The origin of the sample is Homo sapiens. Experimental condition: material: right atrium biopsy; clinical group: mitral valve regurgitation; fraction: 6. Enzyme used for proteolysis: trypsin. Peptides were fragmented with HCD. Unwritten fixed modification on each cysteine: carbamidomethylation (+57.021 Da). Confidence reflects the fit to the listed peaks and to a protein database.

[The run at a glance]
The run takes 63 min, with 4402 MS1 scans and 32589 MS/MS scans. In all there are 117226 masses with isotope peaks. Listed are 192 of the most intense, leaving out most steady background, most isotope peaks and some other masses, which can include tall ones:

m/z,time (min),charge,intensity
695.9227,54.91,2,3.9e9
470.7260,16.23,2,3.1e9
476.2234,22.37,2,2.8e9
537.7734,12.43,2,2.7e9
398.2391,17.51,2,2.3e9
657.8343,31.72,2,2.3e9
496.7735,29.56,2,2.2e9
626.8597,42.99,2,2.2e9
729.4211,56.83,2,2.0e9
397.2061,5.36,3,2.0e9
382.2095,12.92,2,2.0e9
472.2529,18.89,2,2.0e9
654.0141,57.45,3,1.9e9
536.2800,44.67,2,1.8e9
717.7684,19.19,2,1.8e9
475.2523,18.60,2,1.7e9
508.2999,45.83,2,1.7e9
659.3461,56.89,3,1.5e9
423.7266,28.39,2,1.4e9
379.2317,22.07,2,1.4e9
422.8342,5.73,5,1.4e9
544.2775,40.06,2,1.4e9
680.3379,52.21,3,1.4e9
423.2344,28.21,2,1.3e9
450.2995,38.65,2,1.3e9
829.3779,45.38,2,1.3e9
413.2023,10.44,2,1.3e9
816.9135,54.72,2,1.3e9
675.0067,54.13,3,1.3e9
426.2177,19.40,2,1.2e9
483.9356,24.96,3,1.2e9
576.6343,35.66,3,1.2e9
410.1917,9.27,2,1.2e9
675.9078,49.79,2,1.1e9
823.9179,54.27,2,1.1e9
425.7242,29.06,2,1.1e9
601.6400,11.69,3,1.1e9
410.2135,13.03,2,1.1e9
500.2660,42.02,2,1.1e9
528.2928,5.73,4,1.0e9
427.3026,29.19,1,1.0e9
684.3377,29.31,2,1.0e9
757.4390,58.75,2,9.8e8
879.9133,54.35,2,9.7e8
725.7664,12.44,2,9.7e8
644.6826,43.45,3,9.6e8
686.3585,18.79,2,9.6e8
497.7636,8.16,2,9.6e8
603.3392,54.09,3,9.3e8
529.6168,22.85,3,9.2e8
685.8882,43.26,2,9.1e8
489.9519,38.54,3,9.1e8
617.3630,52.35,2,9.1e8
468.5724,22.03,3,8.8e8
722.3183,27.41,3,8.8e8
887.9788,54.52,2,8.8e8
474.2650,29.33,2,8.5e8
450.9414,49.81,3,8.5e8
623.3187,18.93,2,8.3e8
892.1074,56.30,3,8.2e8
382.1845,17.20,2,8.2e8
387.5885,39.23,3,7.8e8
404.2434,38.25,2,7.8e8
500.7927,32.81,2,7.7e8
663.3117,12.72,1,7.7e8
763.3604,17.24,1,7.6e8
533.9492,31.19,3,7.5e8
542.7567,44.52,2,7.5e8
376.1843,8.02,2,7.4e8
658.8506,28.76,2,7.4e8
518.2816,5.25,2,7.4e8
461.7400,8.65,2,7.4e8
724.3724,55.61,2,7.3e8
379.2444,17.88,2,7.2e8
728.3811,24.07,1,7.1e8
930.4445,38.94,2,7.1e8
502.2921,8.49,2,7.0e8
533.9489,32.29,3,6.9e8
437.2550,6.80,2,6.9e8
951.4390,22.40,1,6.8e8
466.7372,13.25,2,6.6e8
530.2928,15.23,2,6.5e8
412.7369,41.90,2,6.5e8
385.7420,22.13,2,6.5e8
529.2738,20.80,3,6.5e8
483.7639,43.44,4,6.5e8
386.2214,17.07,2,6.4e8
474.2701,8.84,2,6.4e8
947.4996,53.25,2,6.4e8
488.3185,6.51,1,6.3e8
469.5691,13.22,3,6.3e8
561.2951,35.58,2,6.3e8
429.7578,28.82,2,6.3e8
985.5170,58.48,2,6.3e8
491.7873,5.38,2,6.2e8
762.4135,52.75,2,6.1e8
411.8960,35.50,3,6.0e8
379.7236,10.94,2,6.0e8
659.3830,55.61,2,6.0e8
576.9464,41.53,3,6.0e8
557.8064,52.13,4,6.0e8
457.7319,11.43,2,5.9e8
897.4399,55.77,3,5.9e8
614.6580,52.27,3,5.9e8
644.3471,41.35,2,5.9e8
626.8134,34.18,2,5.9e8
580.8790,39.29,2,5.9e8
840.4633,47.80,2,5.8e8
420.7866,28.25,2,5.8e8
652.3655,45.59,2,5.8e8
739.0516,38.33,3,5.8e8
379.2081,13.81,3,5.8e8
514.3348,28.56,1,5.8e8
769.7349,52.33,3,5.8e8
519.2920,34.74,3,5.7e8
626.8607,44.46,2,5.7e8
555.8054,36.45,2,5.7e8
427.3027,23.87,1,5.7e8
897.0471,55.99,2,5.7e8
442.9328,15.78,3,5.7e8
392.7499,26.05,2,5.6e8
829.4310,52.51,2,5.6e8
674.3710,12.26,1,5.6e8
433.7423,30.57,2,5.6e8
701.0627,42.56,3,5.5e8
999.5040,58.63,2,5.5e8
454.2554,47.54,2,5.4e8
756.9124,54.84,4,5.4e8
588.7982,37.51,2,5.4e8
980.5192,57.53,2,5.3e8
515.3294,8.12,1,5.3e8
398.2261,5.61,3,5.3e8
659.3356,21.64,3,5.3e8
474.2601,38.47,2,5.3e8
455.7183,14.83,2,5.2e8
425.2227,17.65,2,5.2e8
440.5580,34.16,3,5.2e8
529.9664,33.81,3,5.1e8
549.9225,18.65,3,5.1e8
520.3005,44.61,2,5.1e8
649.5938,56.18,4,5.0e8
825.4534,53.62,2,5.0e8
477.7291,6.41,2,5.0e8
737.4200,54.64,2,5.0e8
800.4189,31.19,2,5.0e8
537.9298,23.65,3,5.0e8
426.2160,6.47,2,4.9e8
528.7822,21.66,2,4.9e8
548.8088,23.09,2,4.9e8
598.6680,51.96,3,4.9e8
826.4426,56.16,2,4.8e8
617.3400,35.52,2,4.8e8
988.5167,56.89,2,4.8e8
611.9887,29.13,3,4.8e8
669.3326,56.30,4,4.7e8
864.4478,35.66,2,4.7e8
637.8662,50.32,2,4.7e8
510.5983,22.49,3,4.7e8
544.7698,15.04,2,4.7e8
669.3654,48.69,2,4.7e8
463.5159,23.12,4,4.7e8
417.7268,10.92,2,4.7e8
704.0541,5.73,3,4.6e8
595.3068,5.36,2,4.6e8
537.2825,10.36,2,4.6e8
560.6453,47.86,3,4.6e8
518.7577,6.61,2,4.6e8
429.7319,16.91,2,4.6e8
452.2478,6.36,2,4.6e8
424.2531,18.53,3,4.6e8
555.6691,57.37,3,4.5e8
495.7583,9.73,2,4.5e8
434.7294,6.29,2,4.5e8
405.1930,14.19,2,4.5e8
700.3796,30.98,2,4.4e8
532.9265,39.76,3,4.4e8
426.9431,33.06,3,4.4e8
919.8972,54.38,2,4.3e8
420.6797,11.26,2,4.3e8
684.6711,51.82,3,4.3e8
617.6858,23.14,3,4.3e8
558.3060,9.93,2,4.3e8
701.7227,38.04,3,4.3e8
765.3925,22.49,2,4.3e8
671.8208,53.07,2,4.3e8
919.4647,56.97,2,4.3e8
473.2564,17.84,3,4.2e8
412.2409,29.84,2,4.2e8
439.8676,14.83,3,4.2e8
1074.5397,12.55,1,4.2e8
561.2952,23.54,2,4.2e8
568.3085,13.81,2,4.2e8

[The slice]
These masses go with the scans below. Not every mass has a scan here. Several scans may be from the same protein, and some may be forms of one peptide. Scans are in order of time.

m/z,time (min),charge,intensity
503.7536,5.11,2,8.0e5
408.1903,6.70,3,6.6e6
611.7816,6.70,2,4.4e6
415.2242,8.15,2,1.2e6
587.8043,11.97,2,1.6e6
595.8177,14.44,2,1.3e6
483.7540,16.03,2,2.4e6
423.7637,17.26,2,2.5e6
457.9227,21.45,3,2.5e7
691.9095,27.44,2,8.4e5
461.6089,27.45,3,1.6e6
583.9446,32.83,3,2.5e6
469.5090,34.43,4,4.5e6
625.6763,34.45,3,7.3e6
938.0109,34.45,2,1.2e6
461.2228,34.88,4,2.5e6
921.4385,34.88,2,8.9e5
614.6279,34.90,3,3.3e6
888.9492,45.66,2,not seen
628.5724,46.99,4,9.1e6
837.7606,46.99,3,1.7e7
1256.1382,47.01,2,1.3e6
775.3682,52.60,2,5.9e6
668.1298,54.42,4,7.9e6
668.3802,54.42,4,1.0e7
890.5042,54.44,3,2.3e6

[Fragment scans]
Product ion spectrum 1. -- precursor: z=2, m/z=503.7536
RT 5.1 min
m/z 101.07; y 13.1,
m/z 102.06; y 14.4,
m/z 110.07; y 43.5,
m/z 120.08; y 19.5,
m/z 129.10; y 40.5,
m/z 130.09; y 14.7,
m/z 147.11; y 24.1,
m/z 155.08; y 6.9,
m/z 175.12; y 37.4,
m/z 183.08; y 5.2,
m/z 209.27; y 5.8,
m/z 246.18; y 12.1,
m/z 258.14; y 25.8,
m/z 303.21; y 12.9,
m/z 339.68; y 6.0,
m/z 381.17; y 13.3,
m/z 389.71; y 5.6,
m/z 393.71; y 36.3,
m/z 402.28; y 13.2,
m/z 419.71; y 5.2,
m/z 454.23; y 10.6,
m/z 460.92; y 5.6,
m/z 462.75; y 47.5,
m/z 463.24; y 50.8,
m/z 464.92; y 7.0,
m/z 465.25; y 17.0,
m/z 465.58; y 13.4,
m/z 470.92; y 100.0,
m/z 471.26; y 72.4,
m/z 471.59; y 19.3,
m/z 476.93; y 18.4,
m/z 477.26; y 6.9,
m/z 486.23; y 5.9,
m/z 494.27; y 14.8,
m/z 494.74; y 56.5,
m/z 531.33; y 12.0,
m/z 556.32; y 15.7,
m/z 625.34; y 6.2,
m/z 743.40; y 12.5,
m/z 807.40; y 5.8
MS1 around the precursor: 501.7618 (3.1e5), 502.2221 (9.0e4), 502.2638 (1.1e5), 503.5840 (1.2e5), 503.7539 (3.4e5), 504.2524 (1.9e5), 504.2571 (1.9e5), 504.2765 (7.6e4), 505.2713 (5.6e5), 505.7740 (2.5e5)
Suggested sequence: QAEM(ox)EVKR
Est. probability: 0.99
Ion assignments:
494.74 p-H2O++
175.12 y(1)+
102.06 imm E
402.28 y(3)+
101.07 a(1)+
303.21 y(2)+
743.40 y(6)-CH4SO+
531.33 y(4)+
339.68 y(5)++
807.40 y(6)+
183.08 b(2)-NH3+

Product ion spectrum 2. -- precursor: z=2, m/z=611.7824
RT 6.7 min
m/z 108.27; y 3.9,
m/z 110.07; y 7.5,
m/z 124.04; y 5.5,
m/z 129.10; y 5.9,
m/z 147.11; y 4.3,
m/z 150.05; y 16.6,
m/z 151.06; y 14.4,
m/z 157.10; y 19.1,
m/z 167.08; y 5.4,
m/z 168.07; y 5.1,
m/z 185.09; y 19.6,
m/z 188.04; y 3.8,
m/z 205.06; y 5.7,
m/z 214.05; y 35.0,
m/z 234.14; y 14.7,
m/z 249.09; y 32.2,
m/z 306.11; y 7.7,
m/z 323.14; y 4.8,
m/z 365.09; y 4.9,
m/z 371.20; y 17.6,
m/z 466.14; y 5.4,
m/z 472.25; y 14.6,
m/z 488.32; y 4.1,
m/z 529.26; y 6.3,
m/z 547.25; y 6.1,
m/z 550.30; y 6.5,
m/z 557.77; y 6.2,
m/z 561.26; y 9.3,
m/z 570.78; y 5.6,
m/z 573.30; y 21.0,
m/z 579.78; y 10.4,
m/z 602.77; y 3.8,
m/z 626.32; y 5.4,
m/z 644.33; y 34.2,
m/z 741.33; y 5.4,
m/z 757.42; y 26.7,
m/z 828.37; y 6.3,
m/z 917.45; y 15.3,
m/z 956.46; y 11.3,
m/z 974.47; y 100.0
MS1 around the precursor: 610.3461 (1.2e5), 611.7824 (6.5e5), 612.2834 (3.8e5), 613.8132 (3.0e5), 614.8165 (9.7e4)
Suggested sequence: TM(ox)GCLATTHSK
Est. probability: 0.99
Ion assignments:
974.47 y(9)+
644.33 y(6)+
249.09 b(2)+
757.42 y(7)+
573.30 y(5)+
185.09 b(2)-CH4SO+
371.20 y(3)+
917.45 y(8)+
234.14 y(2)+
472.25 y(4)+
956.46 y(9)-H2O+
579.78 p-CH4SO++
561.26 y(10)++
306.11 b(3)+
110.07 imm H
529.26 y(10)-CH4SO++
129.10 y(1)-H2O+
205.06 M(ox)G internal
626.32 y(6)-H2O+
466.14 b(4)+
365.09 M(ox)GC internal
147.11 y(1)+
602.77 p-H2O++

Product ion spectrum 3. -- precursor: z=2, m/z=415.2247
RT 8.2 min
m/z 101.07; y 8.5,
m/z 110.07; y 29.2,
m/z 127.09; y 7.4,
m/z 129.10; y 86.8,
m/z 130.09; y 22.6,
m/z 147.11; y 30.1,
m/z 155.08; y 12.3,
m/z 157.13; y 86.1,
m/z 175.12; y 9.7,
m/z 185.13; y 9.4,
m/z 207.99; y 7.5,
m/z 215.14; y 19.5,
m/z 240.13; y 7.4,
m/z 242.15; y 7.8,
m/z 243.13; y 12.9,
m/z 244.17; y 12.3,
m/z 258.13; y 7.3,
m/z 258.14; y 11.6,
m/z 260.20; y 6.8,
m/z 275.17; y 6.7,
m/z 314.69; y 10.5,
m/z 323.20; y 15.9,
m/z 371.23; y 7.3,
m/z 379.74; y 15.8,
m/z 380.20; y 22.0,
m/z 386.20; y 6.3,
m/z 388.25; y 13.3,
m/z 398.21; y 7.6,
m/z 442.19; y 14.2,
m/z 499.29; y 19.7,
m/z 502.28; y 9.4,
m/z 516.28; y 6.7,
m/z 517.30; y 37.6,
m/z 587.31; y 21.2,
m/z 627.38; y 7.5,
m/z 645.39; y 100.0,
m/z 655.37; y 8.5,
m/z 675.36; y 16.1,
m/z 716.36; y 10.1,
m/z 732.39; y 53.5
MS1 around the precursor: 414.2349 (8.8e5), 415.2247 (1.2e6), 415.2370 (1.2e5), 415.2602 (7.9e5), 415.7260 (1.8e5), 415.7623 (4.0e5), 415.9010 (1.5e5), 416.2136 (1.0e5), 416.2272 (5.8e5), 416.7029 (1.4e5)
Suggested sequence: LEAGGASPK
Est. probability: 0.99
Ion assignments:
129.10 y(1)-H2O+
147.11 y(1)+
130.09 y(1)-NH3+
587.31 y(7)+
215.14 a(2)+
243.13 b(2)+
244.17 y(2)+
716.36 y(8)+
516.28 y(6)+

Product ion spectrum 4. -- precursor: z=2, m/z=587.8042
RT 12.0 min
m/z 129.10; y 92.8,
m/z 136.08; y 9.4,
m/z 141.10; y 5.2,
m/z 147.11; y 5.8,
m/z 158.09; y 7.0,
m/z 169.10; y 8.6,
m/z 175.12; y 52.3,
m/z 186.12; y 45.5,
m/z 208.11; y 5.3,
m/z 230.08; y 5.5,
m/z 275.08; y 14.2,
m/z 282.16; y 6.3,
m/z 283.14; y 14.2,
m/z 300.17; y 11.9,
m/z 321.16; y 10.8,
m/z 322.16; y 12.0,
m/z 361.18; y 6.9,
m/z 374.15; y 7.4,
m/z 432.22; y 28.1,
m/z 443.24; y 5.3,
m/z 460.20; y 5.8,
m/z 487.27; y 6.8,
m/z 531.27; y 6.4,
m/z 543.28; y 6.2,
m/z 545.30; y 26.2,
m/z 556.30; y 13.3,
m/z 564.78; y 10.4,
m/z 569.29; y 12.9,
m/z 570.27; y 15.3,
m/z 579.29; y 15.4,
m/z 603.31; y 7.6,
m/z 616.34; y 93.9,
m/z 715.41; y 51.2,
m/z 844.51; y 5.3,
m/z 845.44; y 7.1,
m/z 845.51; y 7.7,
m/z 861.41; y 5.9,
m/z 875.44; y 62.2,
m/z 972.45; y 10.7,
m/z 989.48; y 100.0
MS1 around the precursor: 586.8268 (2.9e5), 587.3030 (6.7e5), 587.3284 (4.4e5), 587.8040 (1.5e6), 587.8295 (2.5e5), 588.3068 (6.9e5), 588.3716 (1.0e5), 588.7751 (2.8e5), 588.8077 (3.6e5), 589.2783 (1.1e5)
Suggested sequence: GKNCVAIAADR
Est. probability: 0.99
Ion assignments:
989.48 y(9)+
616.34 y(6)+
875.44 y(8)+
175.12 y(1)+
715.41 y(7)+
186.12 b(2)+
432.22 y(4)+
545.30 y(5)+
579.29 p-NH3++
275.08 NC internal
283.14 b(3)-NH3+
300.17 b(3)+
972.45 y(9)-NH3+
169.10 b(2)-NH3+
374.15 NCV internal
158.09 y(1)-NH3+
361.18 y(3)+
282.16 b(3)-H2O+
460.20 b(4)+
443.24 b(9)++

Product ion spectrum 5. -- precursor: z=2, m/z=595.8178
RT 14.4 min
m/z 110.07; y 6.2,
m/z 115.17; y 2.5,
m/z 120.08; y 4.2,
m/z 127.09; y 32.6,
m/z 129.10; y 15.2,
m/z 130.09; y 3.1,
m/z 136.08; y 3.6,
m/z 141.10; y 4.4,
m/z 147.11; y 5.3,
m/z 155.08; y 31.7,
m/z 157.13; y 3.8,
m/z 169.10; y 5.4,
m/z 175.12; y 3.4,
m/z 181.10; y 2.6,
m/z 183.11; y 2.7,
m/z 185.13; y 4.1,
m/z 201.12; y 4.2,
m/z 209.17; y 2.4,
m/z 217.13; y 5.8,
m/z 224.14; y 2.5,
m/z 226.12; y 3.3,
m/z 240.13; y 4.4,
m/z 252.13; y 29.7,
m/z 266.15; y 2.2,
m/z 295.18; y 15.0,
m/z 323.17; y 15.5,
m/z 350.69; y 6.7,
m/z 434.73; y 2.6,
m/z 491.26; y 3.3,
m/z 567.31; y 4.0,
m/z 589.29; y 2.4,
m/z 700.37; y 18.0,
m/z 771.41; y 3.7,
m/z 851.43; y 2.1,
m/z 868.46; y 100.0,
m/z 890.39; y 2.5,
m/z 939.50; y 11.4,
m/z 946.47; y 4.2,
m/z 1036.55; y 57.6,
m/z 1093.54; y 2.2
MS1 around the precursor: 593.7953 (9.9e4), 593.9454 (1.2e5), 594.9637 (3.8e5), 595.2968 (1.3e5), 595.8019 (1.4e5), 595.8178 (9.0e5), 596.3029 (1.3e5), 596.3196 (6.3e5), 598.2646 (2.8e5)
Suggested sequence: GPPAPAPAASGAAR
Est. probability: 0.99
Ion assignments:
868.46 y(10)+
1036.55 y(12)+
127.09 a(2)+
155.08 b(2)+
252.13 b(3)+
700.37 y(8)+
323.17 b(4)+
295.18 a(4)+
939.50 y(11)+
350.69 y(8)++
169.10 PA internal
141.10 PA-CO internal
240.13 APA internal
567.31 y(13)++
771.41 y(9)+
175.12 y(1)+
491.26 b(6)+
434.73 y(10)++
224.14 a(3)+
266.15 PPA internal
851.43 y(10)-NH3+

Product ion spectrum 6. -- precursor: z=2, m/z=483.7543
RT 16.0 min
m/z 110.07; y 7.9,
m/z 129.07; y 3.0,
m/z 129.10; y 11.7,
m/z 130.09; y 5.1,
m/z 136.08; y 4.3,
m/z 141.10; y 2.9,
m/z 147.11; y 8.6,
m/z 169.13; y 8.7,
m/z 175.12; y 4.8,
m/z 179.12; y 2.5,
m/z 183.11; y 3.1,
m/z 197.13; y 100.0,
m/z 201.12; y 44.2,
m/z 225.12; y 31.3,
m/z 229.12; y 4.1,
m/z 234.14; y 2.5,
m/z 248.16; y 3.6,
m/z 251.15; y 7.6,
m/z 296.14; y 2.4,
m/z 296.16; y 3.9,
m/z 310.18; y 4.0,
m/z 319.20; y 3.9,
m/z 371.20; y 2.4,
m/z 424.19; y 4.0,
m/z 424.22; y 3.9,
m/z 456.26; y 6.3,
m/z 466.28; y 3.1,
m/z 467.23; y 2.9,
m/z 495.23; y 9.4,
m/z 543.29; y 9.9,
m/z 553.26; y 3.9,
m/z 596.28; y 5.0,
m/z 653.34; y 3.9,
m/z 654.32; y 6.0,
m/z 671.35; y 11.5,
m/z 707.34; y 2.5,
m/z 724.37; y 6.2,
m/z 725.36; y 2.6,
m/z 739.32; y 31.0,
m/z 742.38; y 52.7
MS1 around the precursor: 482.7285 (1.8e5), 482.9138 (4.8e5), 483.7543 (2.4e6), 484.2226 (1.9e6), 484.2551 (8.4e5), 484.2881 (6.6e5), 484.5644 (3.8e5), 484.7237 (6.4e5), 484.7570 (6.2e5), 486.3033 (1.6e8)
Suggested sequence: (pyro)-QLAQTASHK
Est. probability: 0.70
Ion assignments:
197.13 a(2)+
742.38 y(7)+
225.12 b(2)+
129.10 y(1)-H2O+
671.35 y(6)+
543.29 y(5)+
147.11 y(1)+
110.07 imm H
724.37 y(7)-H2O+
654.32 y(6)-NH3+
130.09 y(1)-NH3+
424.22 b(4)+
653.34 y(6)-H2O+
296.16 b(3)+
725.36 y(7)-NH3+
371.20 y(3)+
296.14 ASH internal

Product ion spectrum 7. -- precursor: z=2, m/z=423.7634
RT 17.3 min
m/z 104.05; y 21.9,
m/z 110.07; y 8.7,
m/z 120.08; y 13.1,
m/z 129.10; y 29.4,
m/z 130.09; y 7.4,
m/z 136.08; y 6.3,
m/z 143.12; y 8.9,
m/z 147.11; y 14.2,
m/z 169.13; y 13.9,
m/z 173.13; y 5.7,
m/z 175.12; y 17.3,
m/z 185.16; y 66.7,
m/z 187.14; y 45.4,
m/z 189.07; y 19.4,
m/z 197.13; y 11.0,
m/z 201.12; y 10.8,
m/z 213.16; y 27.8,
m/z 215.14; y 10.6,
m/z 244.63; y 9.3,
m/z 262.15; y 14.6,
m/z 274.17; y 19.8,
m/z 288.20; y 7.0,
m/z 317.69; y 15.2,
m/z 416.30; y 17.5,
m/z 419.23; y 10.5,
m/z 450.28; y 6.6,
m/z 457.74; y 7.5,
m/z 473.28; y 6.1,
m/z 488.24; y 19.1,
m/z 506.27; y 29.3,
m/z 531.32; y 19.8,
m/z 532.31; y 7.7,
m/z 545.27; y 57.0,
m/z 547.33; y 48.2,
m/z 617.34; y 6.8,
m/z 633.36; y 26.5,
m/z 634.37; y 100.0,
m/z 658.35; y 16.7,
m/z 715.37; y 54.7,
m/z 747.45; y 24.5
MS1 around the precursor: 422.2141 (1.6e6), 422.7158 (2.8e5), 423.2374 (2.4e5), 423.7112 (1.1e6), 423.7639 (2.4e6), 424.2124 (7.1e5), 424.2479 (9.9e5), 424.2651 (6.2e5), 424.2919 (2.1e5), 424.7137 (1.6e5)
Suggested sequence: VLSPFRK
Est. probability: 0.99
Ion assignments:
634.37 y(5)+
185.16 a(2)+
547.33 y(4)+
129.10 y(1)-H2O+
213.16 b(2)+
747.45 y(6)+
274.17 y(4)++
317.69 y(5)++
147.11 y(1)+
120.08 imm F
201.12 LS internal
130.09 y(1)-NH3+
617.34 y(5)-NH3+
450.28 y(3)+
173.13 LS-CO internal

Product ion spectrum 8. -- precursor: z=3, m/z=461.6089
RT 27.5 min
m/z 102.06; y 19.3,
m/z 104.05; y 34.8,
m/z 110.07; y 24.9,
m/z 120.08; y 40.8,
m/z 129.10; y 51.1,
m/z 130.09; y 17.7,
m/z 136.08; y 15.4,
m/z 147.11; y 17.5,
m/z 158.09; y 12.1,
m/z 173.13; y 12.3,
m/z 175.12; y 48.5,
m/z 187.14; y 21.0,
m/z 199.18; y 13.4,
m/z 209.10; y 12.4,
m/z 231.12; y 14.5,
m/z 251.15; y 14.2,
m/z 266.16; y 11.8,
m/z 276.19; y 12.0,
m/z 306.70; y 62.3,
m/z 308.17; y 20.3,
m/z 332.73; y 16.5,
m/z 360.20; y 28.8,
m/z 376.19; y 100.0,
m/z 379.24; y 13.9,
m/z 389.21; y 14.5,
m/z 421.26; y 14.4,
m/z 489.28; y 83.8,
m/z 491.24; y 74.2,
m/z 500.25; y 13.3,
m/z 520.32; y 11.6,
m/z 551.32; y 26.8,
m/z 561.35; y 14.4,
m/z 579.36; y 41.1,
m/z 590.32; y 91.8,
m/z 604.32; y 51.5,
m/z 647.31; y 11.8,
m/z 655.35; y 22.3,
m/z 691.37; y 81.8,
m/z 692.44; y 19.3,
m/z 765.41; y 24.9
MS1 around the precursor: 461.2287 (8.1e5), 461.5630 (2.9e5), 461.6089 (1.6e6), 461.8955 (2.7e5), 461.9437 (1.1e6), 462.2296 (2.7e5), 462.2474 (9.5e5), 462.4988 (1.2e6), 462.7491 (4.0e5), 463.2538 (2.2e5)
Suggested sequence: KHLSLLTTLSNR
Est. probability: 0.99
Ion assignments:
376.19 y(3)+
590.32 y(5)+
489.28 y(4)+
691.37 y(6)+
175.12 y(1)+
579.36 b(5)+
110.07 imm H
692.44 b(6)+
561.35 b(5)-H2O+
251.15 HL internal
379.24 b(3)+
158.09 y(1)-NH3+
266.16 b(2)+

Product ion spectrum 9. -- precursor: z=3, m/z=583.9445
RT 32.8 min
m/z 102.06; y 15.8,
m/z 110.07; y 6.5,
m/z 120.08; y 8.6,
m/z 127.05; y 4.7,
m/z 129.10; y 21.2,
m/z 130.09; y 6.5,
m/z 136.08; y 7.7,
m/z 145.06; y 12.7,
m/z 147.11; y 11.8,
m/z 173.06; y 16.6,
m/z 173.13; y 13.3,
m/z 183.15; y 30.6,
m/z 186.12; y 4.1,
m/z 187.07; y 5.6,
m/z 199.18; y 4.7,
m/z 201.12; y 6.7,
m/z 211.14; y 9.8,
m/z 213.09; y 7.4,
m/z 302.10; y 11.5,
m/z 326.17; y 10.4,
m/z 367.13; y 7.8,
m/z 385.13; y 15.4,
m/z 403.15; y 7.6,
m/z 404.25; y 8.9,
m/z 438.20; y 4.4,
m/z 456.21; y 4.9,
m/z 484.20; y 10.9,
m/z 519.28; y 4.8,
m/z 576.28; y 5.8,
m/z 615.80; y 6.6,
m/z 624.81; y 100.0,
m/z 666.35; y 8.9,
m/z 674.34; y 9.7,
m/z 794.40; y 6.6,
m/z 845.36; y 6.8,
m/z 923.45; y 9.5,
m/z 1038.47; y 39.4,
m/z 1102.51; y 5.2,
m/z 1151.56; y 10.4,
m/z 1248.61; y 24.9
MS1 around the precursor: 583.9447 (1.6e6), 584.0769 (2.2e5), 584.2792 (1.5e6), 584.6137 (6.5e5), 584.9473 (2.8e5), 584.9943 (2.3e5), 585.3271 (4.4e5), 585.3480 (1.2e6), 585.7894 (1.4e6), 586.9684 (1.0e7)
Suggested sequence: N(deam)GETVPIDEQFDKEK
Est. probability: 0.98
Ion assignments:
624.81 y(10)++
1038.47 y(8)+
183.15 PI-CO internal
1248.61 y(10)+
129.10 y(1)-H2O+
173.06 b(2)+
102.06 imm E
385.13 b(4)-H2O+
173.13 TV-CO internal
145.06 a(2)+
147.11 y(1)+
302.10 b(3)+
484.20 b(5)-H2O+
326.17 PID internal
1151.56 y(9)+
211.14 PI internal
674.34 y(11)++
923.45 y(7)+
404.25 y(3)+
666.35 y(5)+
120.08 imm F
403.15 b(4)+
201.12 TV internal
794.40 y(6)+
615.80 y(10)-H2O++
130.09 y(1)-NH3+
576.28 y(9)++
187.07 GE internal
519.28 y(4)+

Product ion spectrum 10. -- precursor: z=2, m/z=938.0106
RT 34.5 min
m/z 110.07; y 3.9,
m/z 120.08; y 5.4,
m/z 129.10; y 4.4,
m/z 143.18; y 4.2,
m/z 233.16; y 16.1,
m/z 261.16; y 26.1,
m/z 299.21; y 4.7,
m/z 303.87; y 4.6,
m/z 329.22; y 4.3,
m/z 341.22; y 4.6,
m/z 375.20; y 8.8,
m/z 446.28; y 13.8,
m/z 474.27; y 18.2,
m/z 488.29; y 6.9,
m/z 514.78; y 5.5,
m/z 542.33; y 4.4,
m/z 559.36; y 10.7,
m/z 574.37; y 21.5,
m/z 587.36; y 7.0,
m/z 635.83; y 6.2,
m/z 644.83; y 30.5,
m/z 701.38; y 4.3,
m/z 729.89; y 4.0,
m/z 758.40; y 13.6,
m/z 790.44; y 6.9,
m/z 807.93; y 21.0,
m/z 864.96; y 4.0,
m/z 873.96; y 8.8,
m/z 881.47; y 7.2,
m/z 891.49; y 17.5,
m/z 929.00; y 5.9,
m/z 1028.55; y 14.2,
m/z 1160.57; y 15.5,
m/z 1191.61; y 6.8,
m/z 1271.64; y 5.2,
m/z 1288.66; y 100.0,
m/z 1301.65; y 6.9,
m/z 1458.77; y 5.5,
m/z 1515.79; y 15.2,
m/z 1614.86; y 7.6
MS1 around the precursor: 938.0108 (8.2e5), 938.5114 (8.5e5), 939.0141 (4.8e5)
Suggested sequence: IFVGGLPYHTTDASLRK
Est. probability: 0.99
Ion assignments:
1288.66 y(11)+
644.83 y(11)++
261.16 b(2)+
574.37 y(5)+
807.93 y(15)++
474.27 b(5)+
891.49 y(8)+
233.16 a(2)+
1515.79 y(14)+
1028.55 y(9)+
446.28 a(5)+
758.40 y(14)++
559.36 a(6)+
1614.86 y(15)+
881.47 y(16)++
587.36 b(6)+
1301.65 b(12)+
790.44 y(7)+
1191.61 y(10)+
635.83 y(11)-H2O++
929.00 p-H2O++
514.78 y(9)++
1458.77 y(13)+
120.08 imm F
1271.64 y(11)-NH3+
129.10 y(1)-H2O+
701.38 y(12)++
864.96 b(16)++
729.89 y(13)++
110.07 imm H

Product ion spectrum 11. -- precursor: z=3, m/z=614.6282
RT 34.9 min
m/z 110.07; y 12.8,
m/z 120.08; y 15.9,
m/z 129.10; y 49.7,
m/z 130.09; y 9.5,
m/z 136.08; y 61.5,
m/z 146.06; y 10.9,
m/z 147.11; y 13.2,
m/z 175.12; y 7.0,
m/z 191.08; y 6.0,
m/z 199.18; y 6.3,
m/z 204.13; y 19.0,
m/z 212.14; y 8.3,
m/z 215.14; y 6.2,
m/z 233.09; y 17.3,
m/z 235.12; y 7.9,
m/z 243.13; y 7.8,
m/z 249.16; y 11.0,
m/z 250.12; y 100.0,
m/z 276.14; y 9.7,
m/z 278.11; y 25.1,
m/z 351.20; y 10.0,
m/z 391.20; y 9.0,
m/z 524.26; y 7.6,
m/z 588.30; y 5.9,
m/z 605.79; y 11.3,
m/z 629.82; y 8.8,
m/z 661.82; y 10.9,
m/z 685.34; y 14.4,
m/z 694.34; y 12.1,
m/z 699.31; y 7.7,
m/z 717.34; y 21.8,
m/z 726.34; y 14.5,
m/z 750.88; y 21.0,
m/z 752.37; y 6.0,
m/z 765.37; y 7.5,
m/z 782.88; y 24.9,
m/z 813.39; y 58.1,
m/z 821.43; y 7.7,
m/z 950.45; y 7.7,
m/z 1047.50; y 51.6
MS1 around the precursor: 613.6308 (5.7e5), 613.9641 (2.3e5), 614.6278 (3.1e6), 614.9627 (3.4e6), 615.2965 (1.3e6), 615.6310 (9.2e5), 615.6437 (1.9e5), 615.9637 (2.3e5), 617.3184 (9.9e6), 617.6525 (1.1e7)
Suggested sequence: NYIEM(ox)KPHPW(diox)FFGK
Est. probability: 0.85
Ion assignments:
250.12 a(2)+
136.08 imm Y
813.39 y(6)+
1047.50 y(8)+
129.10 y(1)-H2O+
278.11 b(2)+
782.88 y(12)++
717.34 y(11)-H2O++
750.88 y(12)-CH4SO++
204.13 y(2)+
120.08 imm F
726.34 y(11)++
147.11 y(1)+
110.07 imm H
694.34 y(11)-CH4SO++
661.82 y(10)++
351.20 y(3)+
276.14 M(ox)K internal
130.09 y(1)-NH3+
391.20 b(3)+
629.82 y(10)-CH4SO++
235.12 PH internal
243.13 IE internal
699.31 y(5)-NH3+
950.45 y(7)+
524.26 y(8)++
215.14 IE-CO internal
588.30 y(9)++

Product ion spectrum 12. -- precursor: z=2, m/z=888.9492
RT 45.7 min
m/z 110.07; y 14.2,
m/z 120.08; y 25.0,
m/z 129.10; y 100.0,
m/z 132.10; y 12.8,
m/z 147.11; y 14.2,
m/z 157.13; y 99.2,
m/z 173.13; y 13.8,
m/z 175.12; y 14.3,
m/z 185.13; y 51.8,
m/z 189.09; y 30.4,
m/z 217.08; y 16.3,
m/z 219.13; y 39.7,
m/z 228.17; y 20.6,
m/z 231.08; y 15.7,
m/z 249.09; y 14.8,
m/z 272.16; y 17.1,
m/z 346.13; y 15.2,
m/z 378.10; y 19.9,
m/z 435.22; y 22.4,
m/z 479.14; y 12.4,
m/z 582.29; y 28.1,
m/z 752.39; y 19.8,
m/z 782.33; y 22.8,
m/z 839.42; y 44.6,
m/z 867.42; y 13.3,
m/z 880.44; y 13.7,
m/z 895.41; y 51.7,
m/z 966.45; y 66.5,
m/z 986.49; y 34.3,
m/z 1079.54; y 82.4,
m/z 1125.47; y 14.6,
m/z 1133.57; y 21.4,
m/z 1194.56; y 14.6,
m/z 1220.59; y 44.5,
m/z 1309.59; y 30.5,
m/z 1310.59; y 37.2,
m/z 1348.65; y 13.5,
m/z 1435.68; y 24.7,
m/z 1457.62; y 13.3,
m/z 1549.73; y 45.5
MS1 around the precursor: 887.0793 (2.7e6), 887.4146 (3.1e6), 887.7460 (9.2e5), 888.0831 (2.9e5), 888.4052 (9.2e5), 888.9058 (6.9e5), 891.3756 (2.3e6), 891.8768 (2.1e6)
Suggested sequence: VKNSQSFFSGLFGGSSK
Est. probability: 0.99
Ion assignments:
129.10 y(1)-H2O+
1549.73 y(15)+
839.42 y(9)+
1220.59 y(12)+
986.49 y(10)+
582.29 y(6)+
120.08 imm F
1435.68 y(14)+
435.22 y(5)+
1133.57 y(11)+
228.17 b(2)+
752.39 y(8)+
147.11 y(1)+
880.44 p-NH3++
1348.65 y(13)+

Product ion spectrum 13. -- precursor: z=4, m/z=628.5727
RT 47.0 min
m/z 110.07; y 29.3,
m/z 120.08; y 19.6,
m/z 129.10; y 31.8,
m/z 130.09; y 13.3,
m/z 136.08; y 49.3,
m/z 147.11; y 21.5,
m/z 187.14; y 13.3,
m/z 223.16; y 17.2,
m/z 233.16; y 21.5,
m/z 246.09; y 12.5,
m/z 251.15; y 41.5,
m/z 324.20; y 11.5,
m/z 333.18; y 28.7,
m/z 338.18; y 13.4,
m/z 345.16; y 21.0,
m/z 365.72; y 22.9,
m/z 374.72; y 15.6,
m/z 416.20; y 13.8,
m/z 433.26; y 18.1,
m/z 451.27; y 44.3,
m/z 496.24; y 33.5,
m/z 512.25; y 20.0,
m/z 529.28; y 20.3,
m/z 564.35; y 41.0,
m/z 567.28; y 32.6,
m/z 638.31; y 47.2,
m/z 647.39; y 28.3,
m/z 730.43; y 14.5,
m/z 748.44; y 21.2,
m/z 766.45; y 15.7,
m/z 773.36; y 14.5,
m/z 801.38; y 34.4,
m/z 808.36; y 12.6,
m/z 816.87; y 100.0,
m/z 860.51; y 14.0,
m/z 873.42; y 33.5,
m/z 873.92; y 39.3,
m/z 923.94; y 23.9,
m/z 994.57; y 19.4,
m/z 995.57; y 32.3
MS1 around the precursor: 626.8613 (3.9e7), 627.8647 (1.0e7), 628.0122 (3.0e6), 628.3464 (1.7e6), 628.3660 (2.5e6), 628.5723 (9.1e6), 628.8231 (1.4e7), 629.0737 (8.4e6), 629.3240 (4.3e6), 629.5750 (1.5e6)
Suggested sequence: HLSLLTTLSNRVCSQYAAYGEK
Est. probability: 0.99
Ion assignments:
816.87 y(14)++
136.08 imm Y
638.31 y(6)+
451.27 b(4)+
251.15 b(2)+
564.35 b(5)+
873.92 y(15)++ isotope
801.38 y(7)+
496.24 y(4)+
873.42 y(15)++
567.28 y(5)+
129.10 y(1)-H2O+
110.07 imm H
333.18 y(3)+
647.39 b(6)-H2O+
923.94 y(16)++
147.11 y(1)+
748.44 b(7)-H2O+
433.26 b(4)-H2O+
223.16 a(2)+
766.45 b(7)+
374.72 b(7)-H2O++
773.36 y(13)++
338.18 b(3)+
130.09 y(1)-NH3+
808.36 y(14)-NH3++
324.20 b(6)-H2O++

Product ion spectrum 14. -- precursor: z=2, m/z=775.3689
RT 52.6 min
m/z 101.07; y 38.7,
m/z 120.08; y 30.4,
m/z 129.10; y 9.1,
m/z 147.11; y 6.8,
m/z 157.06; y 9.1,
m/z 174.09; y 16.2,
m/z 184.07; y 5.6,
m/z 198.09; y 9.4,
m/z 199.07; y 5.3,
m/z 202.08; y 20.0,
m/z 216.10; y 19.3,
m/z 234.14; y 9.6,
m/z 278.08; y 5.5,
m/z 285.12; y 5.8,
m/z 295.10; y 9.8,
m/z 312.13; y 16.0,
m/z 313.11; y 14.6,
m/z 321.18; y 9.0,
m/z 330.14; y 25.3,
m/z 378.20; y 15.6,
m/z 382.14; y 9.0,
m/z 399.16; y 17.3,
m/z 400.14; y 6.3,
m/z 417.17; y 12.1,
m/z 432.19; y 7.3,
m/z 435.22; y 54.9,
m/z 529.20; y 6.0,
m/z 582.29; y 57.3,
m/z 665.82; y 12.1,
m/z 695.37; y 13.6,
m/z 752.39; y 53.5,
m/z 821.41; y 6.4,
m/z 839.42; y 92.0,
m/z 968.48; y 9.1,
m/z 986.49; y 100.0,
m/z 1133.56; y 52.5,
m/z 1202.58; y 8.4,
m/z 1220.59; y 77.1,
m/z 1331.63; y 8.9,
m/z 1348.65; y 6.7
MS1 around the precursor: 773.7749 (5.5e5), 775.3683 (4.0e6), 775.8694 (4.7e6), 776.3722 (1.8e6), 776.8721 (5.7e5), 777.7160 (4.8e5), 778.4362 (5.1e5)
Compared with scan 12, the neutral mass is about 227.16 Da lighter. Recurring here: that scan's y(5)+, y(6)+, y(8)+, y(9)+, y(10)+, y(11)+, y(12)+ and y(13)+.
Suggested sequence: NSQSFFSGLFGGSSK
Est. probability: 0.99
Ion assignments:
986.49 y(10)+
839.42 y(9)+
1220.59 y(12)+
582.29 y(6)+
435.22 y(5)+
752.39 y(8)+
1133.56 y(11)+
101.07 imm Q
120.08 imm F
330.14 b(3)+
202.08 b(2)+
216.10 SQ internal
399.16 b(4)-H2O+
174.09 a(2)+
312.13 b(3)-H2O+
378.20 y(4)+
313.11 b(3)-NH3+
695.37 y(7)+
665.82 y(13)-H2O++
417.17 b(4)+
234.14 y(2)+
198.09 SQ-H2O internal
129.10 y(1)-H2O+
968.48 y(10)-H2O+
321.18 y(3)+
1331.63 y(13)-NH3+
1202.58 y(12)-H2O+
147.11 y(1)+
1348.65 y(13)+
821.41 y(9)-H2O+
400.14 b(4)-NH3+
184.07 b(2)-H2O+

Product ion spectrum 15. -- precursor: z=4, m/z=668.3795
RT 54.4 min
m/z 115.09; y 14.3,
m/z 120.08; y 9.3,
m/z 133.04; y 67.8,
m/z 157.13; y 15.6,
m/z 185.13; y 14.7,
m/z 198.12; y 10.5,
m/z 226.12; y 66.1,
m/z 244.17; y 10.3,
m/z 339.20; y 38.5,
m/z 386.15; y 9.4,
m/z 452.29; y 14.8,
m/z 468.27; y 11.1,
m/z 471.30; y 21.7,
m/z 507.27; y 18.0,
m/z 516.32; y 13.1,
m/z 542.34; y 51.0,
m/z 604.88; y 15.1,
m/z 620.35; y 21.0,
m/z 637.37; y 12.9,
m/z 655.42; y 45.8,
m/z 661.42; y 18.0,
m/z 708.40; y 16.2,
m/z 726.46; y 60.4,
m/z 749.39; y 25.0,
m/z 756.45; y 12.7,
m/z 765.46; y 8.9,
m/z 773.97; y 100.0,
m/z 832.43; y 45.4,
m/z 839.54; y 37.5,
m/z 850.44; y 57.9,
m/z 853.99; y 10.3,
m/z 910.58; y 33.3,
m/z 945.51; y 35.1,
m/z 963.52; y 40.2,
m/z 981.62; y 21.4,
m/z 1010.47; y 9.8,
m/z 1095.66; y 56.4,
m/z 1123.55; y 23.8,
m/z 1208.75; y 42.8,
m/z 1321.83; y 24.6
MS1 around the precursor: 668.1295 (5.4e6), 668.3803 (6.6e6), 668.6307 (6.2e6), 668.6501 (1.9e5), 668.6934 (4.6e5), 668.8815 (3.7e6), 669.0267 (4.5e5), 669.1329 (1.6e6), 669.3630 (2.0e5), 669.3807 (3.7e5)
Suggested sequence: IAANHLETLCPQIINAALALAARPK via the M+1 peak
Est. probability: 0.99
Ion assignments:
773.97 y(15)++
133.04 imm C(cam)
226.12 PQ internal
726.46 y(7)+
850.44 b(8)+
1095.66 y(11)+
542.34 y(5)+
655.42 y(6)+
832.43 b(8)-H2O+
1208.75 y(12)+
963.52 b(9)+
339.20 PQI internal
839.54 y(8)+
945.51 b(9)-H2O+
910.58 y(9)+
749.39 b(7)+
1321.83 y(13)+
1123.55 b(10)+
471.30 y(4)+
981.62 y(10)+
620.35 b(6)+
507.27 b(5)+
661.42 y(13)++
157.13 a(2)+
604.88 y(12)++
452.29 PQII internal
185.13 b(2)+
516.32 y(15)+++
637.37 PQIINA internal
198.12 PQ-CO internal
244.17 y(2)+
853.99 y(16)++
386.15 CPQ internal
765.46 y(15)-NH3++

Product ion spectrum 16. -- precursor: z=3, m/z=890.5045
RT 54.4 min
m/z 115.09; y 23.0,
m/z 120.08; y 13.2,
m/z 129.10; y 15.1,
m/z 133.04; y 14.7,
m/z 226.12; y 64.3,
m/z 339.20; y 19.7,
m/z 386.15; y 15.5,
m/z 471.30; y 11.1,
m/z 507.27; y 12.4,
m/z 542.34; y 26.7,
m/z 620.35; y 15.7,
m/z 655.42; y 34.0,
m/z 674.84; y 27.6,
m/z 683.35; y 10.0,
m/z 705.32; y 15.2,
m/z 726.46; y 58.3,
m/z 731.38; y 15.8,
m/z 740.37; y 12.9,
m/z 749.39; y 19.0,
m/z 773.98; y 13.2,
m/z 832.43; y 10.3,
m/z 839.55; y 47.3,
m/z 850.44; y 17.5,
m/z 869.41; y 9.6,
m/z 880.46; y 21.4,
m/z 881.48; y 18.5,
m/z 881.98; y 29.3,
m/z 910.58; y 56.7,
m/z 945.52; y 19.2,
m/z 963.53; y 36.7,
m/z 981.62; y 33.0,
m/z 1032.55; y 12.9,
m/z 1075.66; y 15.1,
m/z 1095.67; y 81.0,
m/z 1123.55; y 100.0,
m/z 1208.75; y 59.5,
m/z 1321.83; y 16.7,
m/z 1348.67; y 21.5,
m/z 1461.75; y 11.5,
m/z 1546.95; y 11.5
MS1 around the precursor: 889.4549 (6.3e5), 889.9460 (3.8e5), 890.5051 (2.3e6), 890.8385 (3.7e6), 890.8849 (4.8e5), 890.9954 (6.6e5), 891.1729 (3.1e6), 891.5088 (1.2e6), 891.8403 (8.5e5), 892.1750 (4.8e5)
Suggested sequence: IAANHLETLCPQIINAALALAARPK
Est. probability: 0.99
Ion assignments:
1123.55 b(10)+
1095.67 y(11)+
226.12 PQ internal
1208.75 y(12)+
726.46 y(7)+
910.58 y(9)+
839.55 y(8)+
963.53 b(9)+
655.42 y(6)+
981.62 y(10)+
674.84 b(12)++
542.34 y(5)+
1348.67 b(12)+
880.46 b(16)++
339.20 PQI internal
945.52 b(9)-H2O+
749.39 b(7)+
850.44 b(8)+
1321.83 y(13)+
731.38 b(13)++
620.35 b(6)+
386.15 CPQ internal
129.10 y(1)-H2O+
133.04 imm C(cam)
773.98 y(15)++
507.27 b(5)+
1461.75 b(13)+
1546.95 y(15)+
471.30 y(4)+
832.43 b(8)-H2O+

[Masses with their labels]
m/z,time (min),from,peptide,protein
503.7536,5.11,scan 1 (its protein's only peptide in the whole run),QAEM(ox)EVKR,UBXN4 (rests on one peptide)
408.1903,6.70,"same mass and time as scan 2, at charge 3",TM(ox)GCLATTHSK,ABAT
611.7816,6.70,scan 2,TM(ox)GCLATTHSK,ABAT
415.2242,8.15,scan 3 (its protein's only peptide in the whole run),LEAGGASPK,C6orf47 (rests on one peptide)
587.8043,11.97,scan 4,GKNCVAIAADR,PSMB3
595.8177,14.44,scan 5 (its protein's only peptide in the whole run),GPPAPAPAASGAAR,PAQR9 (rests on one peptide)
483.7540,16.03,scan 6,(pyro)-QLAQTASHK (uncertain),-
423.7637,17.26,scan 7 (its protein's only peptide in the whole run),VLSPFRK,NDUFV3 (rests on one peptide)
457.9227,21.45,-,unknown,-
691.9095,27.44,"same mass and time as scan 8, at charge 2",KHLSLLTTLSNR,GC
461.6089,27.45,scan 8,KHLSLLTTLSNR,GC
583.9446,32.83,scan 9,N(deam)GETVPIDEQFDKEK,KIF5B
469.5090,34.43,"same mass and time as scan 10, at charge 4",IFVGGLPYHTTDASLRK,RBM24 (or a close relative)
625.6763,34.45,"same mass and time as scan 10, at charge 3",IFVGGLPYHTTDASLRK,RBM24 (or a close relative)
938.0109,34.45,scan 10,IFVGGLPYHTTDASLRK,RBM24 (or a close relative)
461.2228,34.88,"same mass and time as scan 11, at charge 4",NYIEM(ox)KPHPW(diox)FFGK,GRB2
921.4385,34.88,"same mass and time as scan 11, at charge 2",NYIEM(ox)KPHPW(diox)FFGK,GRB2
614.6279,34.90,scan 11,NYIEM(ox)KPHPW(diox)FFGK,GRB2
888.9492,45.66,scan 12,VKNSQSFFSGLFGGSSK,NAPA
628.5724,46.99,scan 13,HLSLLTTLSNRVCSQYAAYGEK,GC
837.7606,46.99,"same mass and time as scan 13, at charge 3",HLSLLTTLSNRVCSQYAAYGEK,GC
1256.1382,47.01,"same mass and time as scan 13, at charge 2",HLSLLTTLSNRVCSQYAAYGEK,GC
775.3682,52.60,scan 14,NSQSFFSGLFGGSSK,NAPA
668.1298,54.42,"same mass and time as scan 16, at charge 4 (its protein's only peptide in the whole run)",IAANHLETLCPQIINAALALAARPK,CTNNA3 (rests on one peptide)
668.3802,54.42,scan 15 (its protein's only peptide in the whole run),IAANHLETLCPQIINAALALAARPK via the M+1 peak,CTNNA3 (rests on one peptide)
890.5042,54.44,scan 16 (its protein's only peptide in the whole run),IAANHLETLCPQIINAALALAARPK,CTNNA3 (rests on one peptide)

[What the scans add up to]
- Scans 8 and 13: 2 peptides of Vitamin D-binding protein (GC, P02774). These scans cover residues 207-229 of its 474 residues.
- Scans 12 and 14: 2 peptides of Alpha-soluble NSF attachment protein (NAPA, P54920). These scans cover residues 21-37 of its 295 residues.